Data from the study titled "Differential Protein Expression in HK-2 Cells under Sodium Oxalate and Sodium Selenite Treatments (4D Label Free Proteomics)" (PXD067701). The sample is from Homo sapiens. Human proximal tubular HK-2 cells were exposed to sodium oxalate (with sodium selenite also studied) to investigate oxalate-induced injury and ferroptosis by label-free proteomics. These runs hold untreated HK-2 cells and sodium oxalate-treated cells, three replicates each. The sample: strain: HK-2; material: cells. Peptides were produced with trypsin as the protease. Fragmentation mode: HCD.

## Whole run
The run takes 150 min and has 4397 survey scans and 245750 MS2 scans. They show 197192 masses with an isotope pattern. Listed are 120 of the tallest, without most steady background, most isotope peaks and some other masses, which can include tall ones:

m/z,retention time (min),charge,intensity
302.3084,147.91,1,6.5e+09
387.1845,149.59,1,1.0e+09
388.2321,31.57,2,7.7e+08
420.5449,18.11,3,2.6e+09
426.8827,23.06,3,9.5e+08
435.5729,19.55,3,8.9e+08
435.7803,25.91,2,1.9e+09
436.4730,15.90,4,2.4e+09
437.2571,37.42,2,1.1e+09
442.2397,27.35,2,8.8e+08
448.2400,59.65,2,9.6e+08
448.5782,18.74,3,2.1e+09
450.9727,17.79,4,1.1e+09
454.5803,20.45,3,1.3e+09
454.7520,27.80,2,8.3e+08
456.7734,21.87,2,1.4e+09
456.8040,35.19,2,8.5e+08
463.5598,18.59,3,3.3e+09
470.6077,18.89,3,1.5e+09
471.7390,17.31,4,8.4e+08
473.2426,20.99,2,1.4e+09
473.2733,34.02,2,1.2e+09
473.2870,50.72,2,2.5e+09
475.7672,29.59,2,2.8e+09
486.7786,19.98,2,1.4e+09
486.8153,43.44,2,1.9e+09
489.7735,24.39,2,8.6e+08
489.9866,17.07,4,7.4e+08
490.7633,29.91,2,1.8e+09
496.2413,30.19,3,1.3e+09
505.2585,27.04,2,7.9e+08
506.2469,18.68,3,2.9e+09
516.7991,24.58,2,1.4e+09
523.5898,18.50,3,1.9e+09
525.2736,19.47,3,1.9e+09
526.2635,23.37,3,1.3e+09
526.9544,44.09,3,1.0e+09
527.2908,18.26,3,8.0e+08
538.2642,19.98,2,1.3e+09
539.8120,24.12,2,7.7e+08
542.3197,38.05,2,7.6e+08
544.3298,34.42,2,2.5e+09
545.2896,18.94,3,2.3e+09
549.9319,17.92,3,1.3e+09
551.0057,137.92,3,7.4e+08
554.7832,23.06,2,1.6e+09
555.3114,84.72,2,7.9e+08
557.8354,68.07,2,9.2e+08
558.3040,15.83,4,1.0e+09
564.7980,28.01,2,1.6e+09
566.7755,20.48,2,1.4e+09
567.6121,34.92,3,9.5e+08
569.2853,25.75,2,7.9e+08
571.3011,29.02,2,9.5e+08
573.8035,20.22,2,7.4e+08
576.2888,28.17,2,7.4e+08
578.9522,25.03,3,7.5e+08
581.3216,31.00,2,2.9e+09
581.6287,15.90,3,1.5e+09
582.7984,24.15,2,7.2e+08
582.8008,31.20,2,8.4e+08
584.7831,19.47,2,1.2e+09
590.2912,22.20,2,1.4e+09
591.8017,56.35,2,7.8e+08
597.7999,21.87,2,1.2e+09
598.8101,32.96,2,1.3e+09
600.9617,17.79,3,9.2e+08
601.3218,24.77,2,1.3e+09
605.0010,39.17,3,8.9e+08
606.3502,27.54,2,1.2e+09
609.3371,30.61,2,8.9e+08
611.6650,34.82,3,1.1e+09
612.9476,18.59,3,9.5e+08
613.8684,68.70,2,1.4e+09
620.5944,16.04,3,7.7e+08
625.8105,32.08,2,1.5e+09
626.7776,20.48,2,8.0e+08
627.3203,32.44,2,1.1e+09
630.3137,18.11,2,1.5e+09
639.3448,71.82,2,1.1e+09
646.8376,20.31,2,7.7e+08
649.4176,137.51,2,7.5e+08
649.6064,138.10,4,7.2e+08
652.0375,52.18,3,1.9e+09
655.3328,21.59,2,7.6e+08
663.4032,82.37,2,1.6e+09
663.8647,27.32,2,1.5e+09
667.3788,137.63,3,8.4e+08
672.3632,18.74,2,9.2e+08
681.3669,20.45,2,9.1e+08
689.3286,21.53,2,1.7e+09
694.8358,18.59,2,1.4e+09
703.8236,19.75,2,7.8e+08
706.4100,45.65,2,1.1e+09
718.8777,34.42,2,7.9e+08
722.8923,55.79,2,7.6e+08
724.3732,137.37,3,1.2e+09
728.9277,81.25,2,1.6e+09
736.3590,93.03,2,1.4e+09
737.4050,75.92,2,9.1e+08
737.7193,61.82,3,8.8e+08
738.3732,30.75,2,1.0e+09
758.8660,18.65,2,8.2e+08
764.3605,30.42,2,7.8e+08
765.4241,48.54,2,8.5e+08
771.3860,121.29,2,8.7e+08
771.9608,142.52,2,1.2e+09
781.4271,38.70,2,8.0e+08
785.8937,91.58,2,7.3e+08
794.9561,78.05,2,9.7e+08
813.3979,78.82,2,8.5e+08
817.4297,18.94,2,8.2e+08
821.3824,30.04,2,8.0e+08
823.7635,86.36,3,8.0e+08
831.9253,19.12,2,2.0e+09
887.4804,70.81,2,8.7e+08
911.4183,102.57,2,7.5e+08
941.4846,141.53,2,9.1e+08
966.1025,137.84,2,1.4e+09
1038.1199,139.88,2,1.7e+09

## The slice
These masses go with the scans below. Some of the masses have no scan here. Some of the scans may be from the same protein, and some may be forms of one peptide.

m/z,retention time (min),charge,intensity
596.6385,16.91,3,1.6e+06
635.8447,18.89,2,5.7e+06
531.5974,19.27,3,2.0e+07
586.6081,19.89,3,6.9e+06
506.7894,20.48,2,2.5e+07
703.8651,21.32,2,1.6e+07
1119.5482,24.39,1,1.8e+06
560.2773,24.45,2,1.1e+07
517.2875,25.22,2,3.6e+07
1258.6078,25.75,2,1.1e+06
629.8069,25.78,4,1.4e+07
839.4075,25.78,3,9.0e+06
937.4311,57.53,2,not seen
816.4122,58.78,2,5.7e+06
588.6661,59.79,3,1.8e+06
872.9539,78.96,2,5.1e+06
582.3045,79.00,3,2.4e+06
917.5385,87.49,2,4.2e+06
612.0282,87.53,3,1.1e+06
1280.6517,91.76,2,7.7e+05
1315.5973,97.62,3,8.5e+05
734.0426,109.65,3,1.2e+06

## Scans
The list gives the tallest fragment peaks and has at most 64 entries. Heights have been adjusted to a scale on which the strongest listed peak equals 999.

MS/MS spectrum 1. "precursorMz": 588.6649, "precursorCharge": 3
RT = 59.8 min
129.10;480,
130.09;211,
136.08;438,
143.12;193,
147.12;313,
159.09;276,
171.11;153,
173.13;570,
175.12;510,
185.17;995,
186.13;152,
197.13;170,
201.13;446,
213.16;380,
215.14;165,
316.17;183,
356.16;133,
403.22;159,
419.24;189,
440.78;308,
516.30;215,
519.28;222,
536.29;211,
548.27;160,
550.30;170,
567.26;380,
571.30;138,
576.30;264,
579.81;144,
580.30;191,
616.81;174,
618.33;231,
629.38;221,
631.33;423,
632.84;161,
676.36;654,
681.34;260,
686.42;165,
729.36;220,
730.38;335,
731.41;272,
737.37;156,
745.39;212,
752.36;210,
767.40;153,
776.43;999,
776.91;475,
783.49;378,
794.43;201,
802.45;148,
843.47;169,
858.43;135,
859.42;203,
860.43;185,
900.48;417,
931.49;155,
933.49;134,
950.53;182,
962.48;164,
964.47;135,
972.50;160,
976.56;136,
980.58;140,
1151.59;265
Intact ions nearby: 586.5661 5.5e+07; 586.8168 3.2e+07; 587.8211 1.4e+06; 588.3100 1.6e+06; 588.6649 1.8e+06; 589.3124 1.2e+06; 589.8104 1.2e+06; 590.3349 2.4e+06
Assignment: LVTVSIGGHGLGAC[Carbamidomethyl]LGPR, 90%
From: Filamin-C (FLNC, Q14315)
Peak annotations: 175.12 is y1+; 730.38 is y7+; 843.47 is y8+; 900.48 is y9+; 519.28 is y10++; 1151.59 is y12+; 576.30 is y12++; 632.84 is y13++; 676.36 is y14++; 776.43 is y16++; 213.16 is b2+; 767.40 is y16-H2O++; 185.17 is a2+

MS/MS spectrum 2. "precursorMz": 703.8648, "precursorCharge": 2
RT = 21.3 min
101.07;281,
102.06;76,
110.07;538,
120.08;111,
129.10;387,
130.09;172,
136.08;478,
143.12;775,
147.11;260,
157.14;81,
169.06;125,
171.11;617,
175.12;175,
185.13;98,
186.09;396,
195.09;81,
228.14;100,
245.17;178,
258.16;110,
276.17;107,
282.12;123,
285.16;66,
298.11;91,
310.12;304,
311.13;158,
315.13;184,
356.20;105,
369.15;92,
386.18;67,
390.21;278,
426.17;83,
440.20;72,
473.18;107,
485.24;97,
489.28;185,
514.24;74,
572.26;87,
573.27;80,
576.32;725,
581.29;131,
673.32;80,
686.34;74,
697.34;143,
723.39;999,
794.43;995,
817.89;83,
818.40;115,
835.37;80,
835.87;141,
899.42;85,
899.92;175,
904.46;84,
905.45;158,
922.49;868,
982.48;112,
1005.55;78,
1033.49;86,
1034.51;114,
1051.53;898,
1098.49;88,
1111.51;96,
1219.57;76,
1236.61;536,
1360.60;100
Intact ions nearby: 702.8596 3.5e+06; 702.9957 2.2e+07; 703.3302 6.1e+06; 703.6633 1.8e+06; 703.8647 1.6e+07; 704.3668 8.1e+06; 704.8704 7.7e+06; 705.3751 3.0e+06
Assignment: AVGQEQAFSVNTR, 99%
From: Filamin-C (FLNC, Q14315)
Peak annotations: 175.12 is y1+; 276.17 is y2+; 390.21 is y3+; 489.28 is y4+; 576.32 is y5+; 723.39 is y6+; 794.43 is y7+; 922.49 is y8+; 1051.53 is y9+; 1236.61 is y11+; 171.11 is b2+; 228.14 is b3+; 356.20 is b4+; 485.24 is b5+; 258.16 is y2-H2O+; 905.45 is y8-NH3+; 1034.51 is y9-NH3+; 581.29 is y10-H2O++; 143.12 is a2+; 186.09 is int(GQ); 285.16 is int(VGQ); 315.13 is int(GQE); 101.07 is immonium Q; 102.06 is immonium E; 120.08 is immonium F

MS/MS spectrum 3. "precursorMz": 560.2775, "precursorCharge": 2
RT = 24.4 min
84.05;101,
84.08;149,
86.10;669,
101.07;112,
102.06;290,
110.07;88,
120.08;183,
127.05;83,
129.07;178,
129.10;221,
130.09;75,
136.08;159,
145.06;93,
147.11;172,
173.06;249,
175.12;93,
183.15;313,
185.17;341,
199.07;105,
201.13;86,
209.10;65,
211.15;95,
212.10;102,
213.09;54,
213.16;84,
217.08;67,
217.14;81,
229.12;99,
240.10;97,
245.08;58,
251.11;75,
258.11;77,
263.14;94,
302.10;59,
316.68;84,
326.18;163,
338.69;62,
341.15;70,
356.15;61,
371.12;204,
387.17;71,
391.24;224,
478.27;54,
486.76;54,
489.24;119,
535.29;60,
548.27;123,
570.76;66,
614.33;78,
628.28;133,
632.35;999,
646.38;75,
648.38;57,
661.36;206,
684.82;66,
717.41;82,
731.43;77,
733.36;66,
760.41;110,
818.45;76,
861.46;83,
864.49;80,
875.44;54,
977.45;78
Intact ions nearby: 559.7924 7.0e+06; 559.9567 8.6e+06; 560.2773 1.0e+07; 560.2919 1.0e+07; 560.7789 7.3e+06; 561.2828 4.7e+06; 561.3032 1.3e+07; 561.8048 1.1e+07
Assignment: GDESVPGSPFK, 99%
From: Filamin-C (FLNC, Q14315)
Peak annotations: 147.11 is y1+; 391.24 is y3+; 478.27 is y4+; 535.29 is y5+; 632.35 is y6+; 316.68 is y6++; 731.43 is y7+; 818.45 is y8+; 173.06 is b2+; 302.10 is b3+; 129.10 is y1-H2O+; 130.09 is y1-NH3+; 614.33 is y6-H2O+; 371.12 is b4-H2O+; 145.06 is a2+; 84.05 is immonium E-H2O; 84.08 is immonium K-NH3; 102.06 is immonium E; 120.08 is immonium F

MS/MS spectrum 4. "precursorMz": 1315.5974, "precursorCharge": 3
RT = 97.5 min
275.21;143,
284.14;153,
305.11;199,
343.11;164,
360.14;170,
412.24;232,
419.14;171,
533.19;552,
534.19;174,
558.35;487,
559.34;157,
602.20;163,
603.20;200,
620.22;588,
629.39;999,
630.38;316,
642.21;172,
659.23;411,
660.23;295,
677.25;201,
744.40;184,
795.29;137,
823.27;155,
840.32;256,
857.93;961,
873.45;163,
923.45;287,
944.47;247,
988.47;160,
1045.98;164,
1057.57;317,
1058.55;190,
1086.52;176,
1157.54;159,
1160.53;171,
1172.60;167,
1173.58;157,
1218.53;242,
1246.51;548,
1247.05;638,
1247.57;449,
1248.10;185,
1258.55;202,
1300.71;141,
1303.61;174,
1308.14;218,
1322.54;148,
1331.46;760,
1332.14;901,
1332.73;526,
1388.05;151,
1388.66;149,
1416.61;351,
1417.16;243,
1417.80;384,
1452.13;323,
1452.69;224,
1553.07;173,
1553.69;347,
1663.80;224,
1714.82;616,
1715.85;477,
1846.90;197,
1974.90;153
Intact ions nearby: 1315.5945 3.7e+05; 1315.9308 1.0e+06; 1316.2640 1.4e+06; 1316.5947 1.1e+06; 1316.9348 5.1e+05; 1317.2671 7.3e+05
Assignment: [Acetyl]-MMNNSGYSDAGLGLGDETDEMPSTEKDLAEDAPWKK, 90%
From: Filamin-C (FLNC, Q14315)
Peak annotations: 275.21 is y2+; 558.35 is y4+; 629.39 is y5+; 744.40 is y6+; 873.45 is y7+; 944.47 is y8+; 1057.57 is y9+; 1172.60 is y10+; 1300.71 is y11+; 857.93 is y15++; 923.45 is y16++; 1160.53 is y20++; 419.14 is b3+; 533.19 is b4+; 620.22 is b5+; 677.25 is b6+; 602.20 is b5-H2O+; 603.20 is b5-NH3+; 659.23 is b6-H2O+; 823.27 is b7-NH3+; 1322.54 is b13-H2O+; 360.14 is int(MNN); 412.24 is int(PWK)

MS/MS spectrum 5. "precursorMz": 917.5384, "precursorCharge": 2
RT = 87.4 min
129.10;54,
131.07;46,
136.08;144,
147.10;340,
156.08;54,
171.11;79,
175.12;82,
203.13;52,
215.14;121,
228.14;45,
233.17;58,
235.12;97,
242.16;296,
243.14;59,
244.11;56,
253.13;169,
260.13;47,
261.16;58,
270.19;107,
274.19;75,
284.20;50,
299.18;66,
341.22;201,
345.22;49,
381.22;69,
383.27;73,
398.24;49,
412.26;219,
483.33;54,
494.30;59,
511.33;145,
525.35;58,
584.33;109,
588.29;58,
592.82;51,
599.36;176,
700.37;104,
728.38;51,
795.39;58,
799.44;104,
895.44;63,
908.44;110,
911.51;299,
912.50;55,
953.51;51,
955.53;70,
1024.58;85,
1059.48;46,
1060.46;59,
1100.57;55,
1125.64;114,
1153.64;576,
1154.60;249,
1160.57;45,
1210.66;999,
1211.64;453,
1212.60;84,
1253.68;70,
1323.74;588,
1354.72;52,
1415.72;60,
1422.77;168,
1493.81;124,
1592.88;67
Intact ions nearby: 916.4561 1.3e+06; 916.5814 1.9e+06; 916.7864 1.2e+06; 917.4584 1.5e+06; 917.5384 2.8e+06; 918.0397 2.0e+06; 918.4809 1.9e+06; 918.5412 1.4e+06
Assignment: LQVAVLGPTGVAEPVEVR, 99%
From: Filamin-C (FLNC, Q14315)
Peak annotations: 175.12 is y1+; 274.19 is y2+; 599.36 is y5+; 728.38 is y6+; 799.44 is y7+; 955.53 is y9+; 1153.64 is y11+; 1210.66 is y12+; 1323.74 is y13+; 1493.81 is y15+; 1592.88 is y16+; 242.16 is b2+; 341.22 is b3+; 412.26 is b4+; 511.33 is b5+; 494.30 is b5-NH3+; 483.33 is a5+; 171.11 is int(VA); 228.14 is int(QV); 270.19 is int(VAV); 284.20 is int(AVL); 299.18 is int(QVA); 383.27 is int(VAVL); 398.24 is int(QVAV)

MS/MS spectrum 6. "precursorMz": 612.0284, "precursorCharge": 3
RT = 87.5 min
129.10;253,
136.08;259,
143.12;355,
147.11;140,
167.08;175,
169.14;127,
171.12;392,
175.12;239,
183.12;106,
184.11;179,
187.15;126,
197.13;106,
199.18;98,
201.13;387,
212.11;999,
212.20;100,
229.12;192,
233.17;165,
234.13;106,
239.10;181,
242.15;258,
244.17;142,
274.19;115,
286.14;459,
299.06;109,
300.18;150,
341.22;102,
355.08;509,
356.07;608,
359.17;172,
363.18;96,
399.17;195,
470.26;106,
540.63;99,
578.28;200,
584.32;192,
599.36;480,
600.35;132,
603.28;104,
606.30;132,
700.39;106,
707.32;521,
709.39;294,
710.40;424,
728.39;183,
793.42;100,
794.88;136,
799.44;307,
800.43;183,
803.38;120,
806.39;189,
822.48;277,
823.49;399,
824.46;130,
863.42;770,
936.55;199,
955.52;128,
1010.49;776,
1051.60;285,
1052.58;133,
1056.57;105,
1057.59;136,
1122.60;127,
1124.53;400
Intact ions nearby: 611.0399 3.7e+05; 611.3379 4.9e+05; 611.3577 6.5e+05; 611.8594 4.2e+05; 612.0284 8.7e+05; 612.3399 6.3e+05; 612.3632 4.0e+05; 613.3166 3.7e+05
Same neutral mass as scan 5, in a different charge state and at about the same time. Recurring here: scan 5's b2+, b3+, y1+, y2+, y5+, y6+, y7+ and y9+.
Assignment: LQVAVLGPTGVAEPVEVR, 90%
From: Filamin-C (FLNC, Q14315)
Peak annotations: 175.12 is y1+; 274.19 is y2+; 599.36 is y5+; 300.18 is y5++; 728.39 is y6+; 799.44 is y7+; 955.52 is y9+; 1056.57 is y10+; 242.15 is b2+; 341.22 is b3+; 936.55 is b10+

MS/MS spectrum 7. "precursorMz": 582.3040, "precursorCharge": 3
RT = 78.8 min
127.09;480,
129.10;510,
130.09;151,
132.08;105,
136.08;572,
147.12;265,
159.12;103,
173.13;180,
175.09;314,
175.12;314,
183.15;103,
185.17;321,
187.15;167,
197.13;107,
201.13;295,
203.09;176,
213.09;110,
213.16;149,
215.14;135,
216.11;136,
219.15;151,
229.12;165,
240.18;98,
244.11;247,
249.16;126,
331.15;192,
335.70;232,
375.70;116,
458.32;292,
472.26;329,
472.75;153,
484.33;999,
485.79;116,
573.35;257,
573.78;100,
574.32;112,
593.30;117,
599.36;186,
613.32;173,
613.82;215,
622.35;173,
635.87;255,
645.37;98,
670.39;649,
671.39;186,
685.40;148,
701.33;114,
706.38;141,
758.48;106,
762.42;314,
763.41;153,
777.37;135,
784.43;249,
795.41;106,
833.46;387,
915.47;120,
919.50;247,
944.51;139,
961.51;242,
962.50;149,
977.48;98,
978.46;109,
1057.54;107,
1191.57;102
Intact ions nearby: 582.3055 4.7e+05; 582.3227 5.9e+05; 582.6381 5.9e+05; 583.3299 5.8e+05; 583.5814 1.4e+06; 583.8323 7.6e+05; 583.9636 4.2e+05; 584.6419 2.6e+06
Assignment: LVTDC[Carbamidomethyl]VAAMNPDAVLR, 99%
From: 3'(2'),5'-bisphosphate nucleotidase 1 (BPNT1, O95861)
Peak annotations: 175.12 is y1+; 458.32 is y4+; 573.35 is y5+; 670.39 is y6+; 335.70 is y6++; 784.43 is y7+; 915.47 is y8+; 1057.54 is y10+; 213.16 is b2+; 185.17 is a2+

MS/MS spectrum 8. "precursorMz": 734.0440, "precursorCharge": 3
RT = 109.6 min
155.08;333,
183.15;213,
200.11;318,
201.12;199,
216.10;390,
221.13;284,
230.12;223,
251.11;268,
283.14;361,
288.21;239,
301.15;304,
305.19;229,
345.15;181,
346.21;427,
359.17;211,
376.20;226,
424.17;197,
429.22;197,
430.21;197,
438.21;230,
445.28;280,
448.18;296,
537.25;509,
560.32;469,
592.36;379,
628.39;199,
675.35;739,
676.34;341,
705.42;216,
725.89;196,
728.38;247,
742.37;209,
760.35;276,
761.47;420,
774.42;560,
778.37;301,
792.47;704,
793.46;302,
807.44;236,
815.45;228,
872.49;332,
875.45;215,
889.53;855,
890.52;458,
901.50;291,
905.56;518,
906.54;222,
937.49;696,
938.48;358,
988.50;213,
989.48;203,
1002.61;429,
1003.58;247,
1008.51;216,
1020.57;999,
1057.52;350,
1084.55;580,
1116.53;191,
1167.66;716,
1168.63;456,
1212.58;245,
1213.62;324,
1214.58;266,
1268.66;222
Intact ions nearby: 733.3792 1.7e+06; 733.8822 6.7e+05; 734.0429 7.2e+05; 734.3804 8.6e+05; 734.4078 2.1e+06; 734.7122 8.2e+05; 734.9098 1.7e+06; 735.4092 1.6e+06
Assignment: DGNHIPGSPLQFYVDAINSR, 99%
From: Filamin-C (FLNC, Q14315)
Peak annotations: 376.20 is y3+; 560.32 is y5+; 675.35 is y6+; 774.42 is y7+; 937.49 is y8+; 1084.55 is y9+; 424.17 is b4+; 537.25 is b5+; 778.37 is b8+; 438.21 is b9++; 988.50 is b10+; 359.17 is y3-NH3+; 760.35 is b8-H2O+

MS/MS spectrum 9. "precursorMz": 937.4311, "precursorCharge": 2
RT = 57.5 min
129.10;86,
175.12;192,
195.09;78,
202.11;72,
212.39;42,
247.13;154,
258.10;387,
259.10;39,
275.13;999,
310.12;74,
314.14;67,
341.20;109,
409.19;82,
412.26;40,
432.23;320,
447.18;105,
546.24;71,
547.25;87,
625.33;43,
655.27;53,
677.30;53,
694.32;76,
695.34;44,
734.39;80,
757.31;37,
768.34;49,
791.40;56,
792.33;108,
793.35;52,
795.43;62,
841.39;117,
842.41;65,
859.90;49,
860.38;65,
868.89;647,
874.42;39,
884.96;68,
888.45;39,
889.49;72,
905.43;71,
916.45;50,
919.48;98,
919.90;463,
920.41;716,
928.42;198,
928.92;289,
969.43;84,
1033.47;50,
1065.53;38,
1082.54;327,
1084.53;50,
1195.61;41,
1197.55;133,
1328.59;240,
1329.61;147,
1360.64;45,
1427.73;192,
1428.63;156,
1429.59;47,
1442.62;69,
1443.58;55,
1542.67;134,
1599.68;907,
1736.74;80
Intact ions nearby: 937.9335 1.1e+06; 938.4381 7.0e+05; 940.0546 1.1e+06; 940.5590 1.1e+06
Assignment: HHGDVMDLQFFDQER, 99%
From: Nucleoporin Nup43 (NUP43, Q8NFH3)
Peak annotations: 175.12 is y1+; 432.23 is y3+; 547.25 is y4+; 694.32 is y5+; 841.39 is y6+; 969.43 is y7+; 1082.54 is y8+; 1197.55 is y9+; 1328.59 is y10+; 1542.67 is y12+; 1599.68 is y13+; 1736.74 is y14+; 868.89 is y14++; 275.13 is b2+; 447.18 is b4+; 546.24 is b5+; 1033.47 is b9+; 1442.62 is b12+; 677.30 is y5-NH3+; 859.90 is y14-H2O++; 860.38 is y14-NH3++; 314.14 is b3-H2O+; 247.13 is a2+; 928.42 is parent-H2O++; 928.92 is parent-NH3++; 195.09 is int(HG); 310.12 is int(HGD)

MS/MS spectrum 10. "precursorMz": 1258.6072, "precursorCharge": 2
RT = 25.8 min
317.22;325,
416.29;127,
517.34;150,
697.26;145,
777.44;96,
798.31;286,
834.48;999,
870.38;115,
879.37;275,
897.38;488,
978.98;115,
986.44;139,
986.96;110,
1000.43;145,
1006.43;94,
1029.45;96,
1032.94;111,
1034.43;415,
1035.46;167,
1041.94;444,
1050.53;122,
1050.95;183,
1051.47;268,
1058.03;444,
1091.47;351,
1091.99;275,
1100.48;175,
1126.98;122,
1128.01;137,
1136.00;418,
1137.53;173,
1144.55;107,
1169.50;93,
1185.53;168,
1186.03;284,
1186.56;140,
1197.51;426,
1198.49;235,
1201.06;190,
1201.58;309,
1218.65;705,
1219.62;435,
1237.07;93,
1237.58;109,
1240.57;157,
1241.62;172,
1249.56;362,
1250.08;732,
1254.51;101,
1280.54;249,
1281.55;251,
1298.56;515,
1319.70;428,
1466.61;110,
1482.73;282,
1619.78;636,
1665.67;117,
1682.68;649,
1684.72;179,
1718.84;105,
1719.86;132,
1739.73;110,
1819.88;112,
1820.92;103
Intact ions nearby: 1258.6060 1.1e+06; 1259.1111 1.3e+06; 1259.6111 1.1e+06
Assignment: DNGDGTHTVHYTPATDGPYTVAVK, 99%
From: Filamin-C (FLNC, Q14315)
Peak annotations: 317.22 is y3+; 416.29 is y4+; 517.34 is y5+; 777.44 is y7+; 834.48 is y8+; 1050.53 is y10+; 1218.65 is y12+; 1319.70 is y13+; 1482.73 is y14+; 1619.78 is y15+; 1718.84 is y16+; 978.98 is y18++; 1058.03 is y20++; 1201.06 is y23++; 697.26 is b7+; 798.31 is b8+; 897.38 is b9+; 1034.43 is b10+; 1197.51 is b11+; 1298.56 is b12+; 1466.61 is b14+; 1682.68 is b16+; 1739.73 is b17+; 870.38 is b17++; 1000.43 is b19++; 1050.95 is b20++; 1100.48 is b21++; 1136.00 is b22++; 1185.53 is b23++; 879.37 is b9-H2O+; 1280.54 is b12-H2O+; 1665.67 is b16-NH3+; 1041.94 is b20-H2O++; 1091.47 is b21-H2O++; 1091.99 is b21-NH3++; 1126.98 is b22-H2O++; 1006.43 is a10+; 1169.50 is a11+; 1250.08 is parent-NH3++; 1186.03 is b23++ 13C; 1281.55 is b12-H2O+ 13C; 1719.86 is y16+ 13C

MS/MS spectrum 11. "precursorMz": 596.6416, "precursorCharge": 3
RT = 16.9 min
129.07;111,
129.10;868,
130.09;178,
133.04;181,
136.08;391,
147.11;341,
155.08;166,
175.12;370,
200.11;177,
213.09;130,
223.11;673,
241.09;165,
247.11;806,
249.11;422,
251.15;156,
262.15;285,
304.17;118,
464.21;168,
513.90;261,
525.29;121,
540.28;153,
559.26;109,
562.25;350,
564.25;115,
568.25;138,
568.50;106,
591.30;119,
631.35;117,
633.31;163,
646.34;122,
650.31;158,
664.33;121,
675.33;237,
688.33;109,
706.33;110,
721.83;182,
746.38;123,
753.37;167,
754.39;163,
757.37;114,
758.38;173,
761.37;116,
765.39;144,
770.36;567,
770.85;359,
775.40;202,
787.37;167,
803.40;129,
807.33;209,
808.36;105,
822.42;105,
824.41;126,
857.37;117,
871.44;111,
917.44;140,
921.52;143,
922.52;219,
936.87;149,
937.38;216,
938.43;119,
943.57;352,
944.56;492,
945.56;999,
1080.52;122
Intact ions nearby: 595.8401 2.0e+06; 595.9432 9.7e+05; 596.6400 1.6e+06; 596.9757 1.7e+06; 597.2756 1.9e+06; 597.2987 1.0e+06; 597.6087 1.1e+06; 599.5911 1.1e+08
Assignment: KKQDEEINQIEEER, 99%
From: SH2 domain-containing protein 4A (SH2D4A, Q9H788)
Peak annotations: 175.12 is y1+; 304.17 is y2+; 562.25 is y4+; 675.33 is y5+; 803.40 is y6+; 917.44 is y7+; 129.10 is b2++; 758.38 is b6+

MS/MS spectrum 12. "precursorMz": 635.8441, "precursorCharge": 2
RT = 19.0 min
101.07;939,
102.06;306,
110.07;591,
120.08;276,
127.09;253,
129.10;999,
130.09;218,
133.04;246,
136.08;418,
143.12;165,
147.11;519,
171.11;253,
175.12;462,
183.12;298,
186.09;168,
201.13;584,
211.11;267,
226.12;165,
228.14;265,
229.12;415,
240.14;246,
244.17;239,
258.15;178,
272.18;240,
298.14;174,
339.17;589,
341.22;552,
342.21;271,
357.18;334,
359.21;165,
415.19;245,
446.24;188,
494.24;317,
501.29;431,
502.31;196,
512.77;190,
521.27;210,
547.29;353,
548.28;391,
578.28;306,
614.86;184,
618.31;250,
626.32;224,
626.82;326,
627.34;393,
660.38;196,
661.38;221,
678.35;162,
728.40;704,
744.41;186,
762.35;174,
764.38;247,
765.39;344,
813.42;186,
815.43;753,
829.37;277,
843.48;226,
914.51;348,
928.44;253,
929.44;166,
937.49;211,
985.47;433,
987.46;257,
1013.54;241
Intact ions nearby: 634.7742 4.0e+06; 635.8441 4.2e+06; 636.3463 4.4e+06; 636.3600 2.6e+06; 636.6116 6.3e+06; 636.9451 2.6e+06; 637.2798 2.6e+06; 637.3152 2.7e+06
Assignment: EVQVSPEAGVQK, 99%
From: Filamin-C (FLNC, Q14315)
Peak annotations: 147.11 is y1+; 502.31 is y5+; 728.40 is y7+; 815.43 is y8+; 914.51 is y9+; 229.12 is b2+; 357.18 is b3+; 129.10 is y1-H2O+; 130.09 is y1-NH3+; 258.15 is y2-NH3+; 512.77 is y10-H2O++; 211.11 is b2-H2O+; 339.17 is b3-H2O+; 102.06 is a1+; 201.13 is a2+; 627.34 is parent-NH3++; 228.14 is int(AGV); 298.14 is int(PEA); 101.07 is immonium Q

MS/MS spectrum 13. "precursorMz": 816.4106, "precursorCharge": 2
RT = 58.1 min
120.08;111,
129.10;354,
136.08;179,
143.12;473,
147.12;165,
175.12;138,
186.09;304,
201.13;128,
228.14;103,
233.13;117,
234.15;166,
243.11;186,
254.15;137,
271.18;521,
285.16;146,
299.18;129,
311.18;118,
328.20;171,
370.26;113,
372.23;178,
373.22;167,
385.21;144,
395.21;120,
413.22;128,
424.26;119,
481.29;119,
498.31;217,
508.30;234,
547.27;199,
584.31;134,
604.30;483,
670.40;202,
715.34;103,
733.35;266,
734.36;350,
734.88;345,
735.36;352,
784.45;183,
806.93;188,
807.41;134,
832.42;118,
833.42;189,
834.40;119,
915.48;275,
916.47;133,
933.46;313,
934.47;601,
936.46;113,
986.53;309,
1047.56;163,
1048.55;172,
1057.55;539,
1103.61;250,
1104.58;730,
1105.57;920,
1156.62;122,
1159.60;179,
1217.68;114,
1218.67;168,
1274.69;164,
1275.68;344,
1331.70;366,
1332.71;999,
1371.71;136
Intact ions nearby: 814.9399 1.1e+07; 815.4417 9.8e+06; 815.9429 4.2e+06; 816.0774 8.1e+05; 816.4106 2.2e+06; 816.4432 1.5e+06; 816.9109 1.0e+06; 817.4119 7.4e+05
Relative to scan 7, the neutral mass is about 113.08 Da lighter. The peaks in common include scan 7's y1+, y6+, y7+, y8+ and y10+.
Assignment: VTDC[Carbamidomethyl]VAAMNPDAVLR, 90%
From: 3'(2'),5'-bisphosphate nucleotidase 1 (BPNT1, O95861)
Peak annotations: 175.12 is y1+; 670.40 is y6+; 784.45 is y7+; 915.48 is y8+; 986.53 is y9+; 1057.55 is y10+; 1156.62 is y11+; 201.13 is b2+; 271.18 is y2-NH3+; 807.41 is parent-H2O++

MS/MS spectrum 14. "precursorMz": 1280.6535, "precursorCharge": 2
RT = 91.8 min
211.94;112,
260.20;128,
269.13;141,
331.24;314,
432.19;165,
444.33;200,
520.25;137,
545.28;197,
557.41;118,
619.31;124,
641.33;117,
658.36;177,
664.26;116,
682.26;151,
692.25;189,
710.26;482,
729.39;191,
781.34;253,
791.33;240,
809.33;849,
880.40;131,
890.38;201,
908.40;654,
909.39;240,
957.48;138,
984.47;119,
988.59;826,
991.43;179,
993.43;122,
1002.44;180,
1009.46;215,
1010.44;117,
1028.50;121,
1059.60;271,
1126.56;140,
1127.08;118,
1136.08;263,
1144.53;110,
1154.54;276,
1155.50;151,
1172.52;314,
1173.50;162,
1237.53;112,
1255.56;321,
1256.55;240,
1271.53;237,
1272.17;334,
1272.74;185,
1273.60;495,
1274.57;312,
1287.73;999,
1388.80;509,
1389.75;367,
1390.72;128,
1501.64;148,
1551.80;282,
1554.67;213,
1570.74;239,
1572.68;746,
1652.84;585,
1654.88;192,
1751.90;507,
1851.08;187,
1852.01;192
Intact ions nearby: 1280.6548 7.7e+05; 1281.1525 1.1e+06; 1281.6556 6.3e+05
Assignment: EC[Carbamidomethyl]PEGHVVTYTPMAPGNYLIAIK, 99%
From: Filamin-C (FLNC, Q14315)
Peak annotations: 260.20 is y2+; 331.24 is y3+; 444.33 is y4+; 557.41 is y5+; 988.59 is y9+; 1059.60 is y10+; 1287.73 is y12+; 1388.80 is y13+; 1551.80 is y14+; 1652.84 is y15+; 1136.08 is y21++; 710.26 is b6+; 809.33 is b7+; 908.40 is b8+; 1009.46 is b9+; 1172.52 is b10+; 1501.64 is b13+; 1572.68 is b14+; 1002.44 is b18++; 1127.08 is y21-H2O++; 692.25 is b6-H2O+; 791.33 is b7-H2O+; 890.38 is b8-H2O+; 991.43 is b9-H2O+; 1255.56 is b11-H2O+; 1554.67 is b14-H2O+; 993.43 is b18-H2O++; 682.26 is a6+; 781.34 is a7+; 880.40 is a8+; 269.13 is int(PGN); 432.19 is int(PGNY); 658.36 is int(PGNYLI)

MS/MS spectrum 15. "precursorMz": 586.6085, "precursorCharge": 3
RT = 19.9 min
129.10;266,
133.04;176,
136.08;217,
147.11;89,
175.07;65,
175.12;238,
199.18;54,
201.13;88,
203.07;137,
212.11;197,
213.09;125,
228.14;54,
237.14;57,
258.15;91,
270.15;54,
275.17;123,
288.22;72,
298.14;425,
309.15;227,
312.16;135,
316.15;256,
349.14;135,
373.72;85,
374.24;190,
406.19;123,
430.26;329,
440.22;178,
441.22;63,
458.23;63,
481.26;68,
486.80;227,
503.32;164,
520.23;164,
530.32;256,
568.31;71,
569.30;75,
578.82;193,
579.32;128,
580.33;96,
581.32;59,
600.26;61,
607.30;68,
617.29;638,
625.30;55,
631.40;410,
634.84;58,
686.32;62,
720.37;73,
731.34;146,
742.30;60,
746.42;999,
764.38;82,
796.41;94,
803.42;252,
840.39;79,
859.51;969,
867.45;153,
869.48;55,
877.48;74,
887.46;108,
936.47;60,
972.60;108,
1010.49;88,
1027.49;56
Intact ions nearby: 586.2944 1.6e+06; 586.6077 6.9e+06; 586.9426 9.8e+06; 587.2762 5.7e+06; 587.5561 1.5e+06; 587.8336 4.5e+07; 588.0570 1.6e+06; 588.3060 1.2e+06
Assignment: FPVHVSEAC[Carbamidomethyl]NPNAC[Carbamidomethyl]R, 99%
From: Filamin-C (FLNC, Q14315)
Peak annotations: 175.12 is y1+; 406.19 is y3+; 520.23 is y4+; 617.29 is y5+; 309.15 is y5++; 731.34 is y6+; 481.26 is b4+; 580.33 is b5+; 796.41 is b7+; 867.45 is b8+; 1027.49 is b9+; 600.26 is y5-NH3+; 133.04 is immonium C(cam)

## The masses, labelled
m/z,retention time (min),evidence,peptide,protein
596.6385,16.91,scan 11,KKQDEEINQIEEER,SH2D4A
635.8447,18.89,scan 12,EVQVSPEAGVQK,FLNC
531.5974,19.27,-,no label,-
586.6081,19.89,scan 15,FPVHVSEAC[Carbamidomethyl]NPNAC[Carbamidomethyl]R,FLNC
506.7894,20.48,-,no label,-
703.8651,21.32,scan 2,AVGQEQAFSVNTR,FLNC
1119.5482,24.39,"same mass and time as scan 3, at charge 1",GDESVPGSPFK,FLNC
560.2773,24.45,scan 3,GDESVPGSPFK,FLNC
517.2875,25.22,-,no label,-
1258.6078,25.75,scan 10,DNGDGTHTVHYTPATDGPYTVAVK,FLNC
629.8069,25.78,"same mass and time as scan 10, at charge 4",DNGDGTHTVHYTPATDGPYTVAVK,FLNC
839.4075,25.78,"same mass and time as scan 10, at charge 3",DNGDGTHTVHYTPATDGPYTVAVK,FLNC
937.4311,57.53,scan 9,HHGDVMDLQFFDQER,NUP43
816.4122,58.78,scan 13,VTDC[Carbamidomethyl]VAAMNPDAVLR,BPNT1
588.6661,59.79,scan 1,LVTVSIGGHGLGAC[Carbamidomethyl]LGPR,FLNC
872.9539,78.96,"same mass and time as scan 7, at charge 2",LVTDC[Carbamidomethyl]VAAMNPDAVLR,BPNT1
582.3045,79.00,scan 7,LVTDC[Carbamidomethyl]VAAMNPDAVLR,BPNT1
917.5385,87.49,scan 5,LQVAVLGPTGVAEPVEVR,FLNC
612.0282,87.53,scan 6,LQVAVLGPTGVAEPVEVR,FLNC
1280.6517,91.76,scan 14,EC[Carbamidomethyl]PEGHVVTYTPMAPGNYLIAIK,FLNC
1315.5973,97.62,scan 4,[Acetyl]-MMNNSGYSDAGLGLGDETDEMPSTEKDLAEDAPWKK,FLNC
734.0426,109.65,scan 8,DGNHIPGSPLQFYVDAINSR,FLNC

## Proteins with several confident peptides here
- Scans 1, 2, 3, 4, 5, 6, 8, 10, 12, 14 and 15: 10 peptides of Filamin-C (FLNC, Q14315). These scans cover residues 1-36, 464-478, 562-573, 979-991, 1477-1518, 1640-1657, 1841-1860, 2554-2576 and 2711-2721 of its 2725 residues.
- Scans 7 and 13: 2 peptides of 3'(2'),5'-bisphosphate nucleotidase 1 (BPNT1, O95861). These scans cover residues 202-217 of its 308 residues.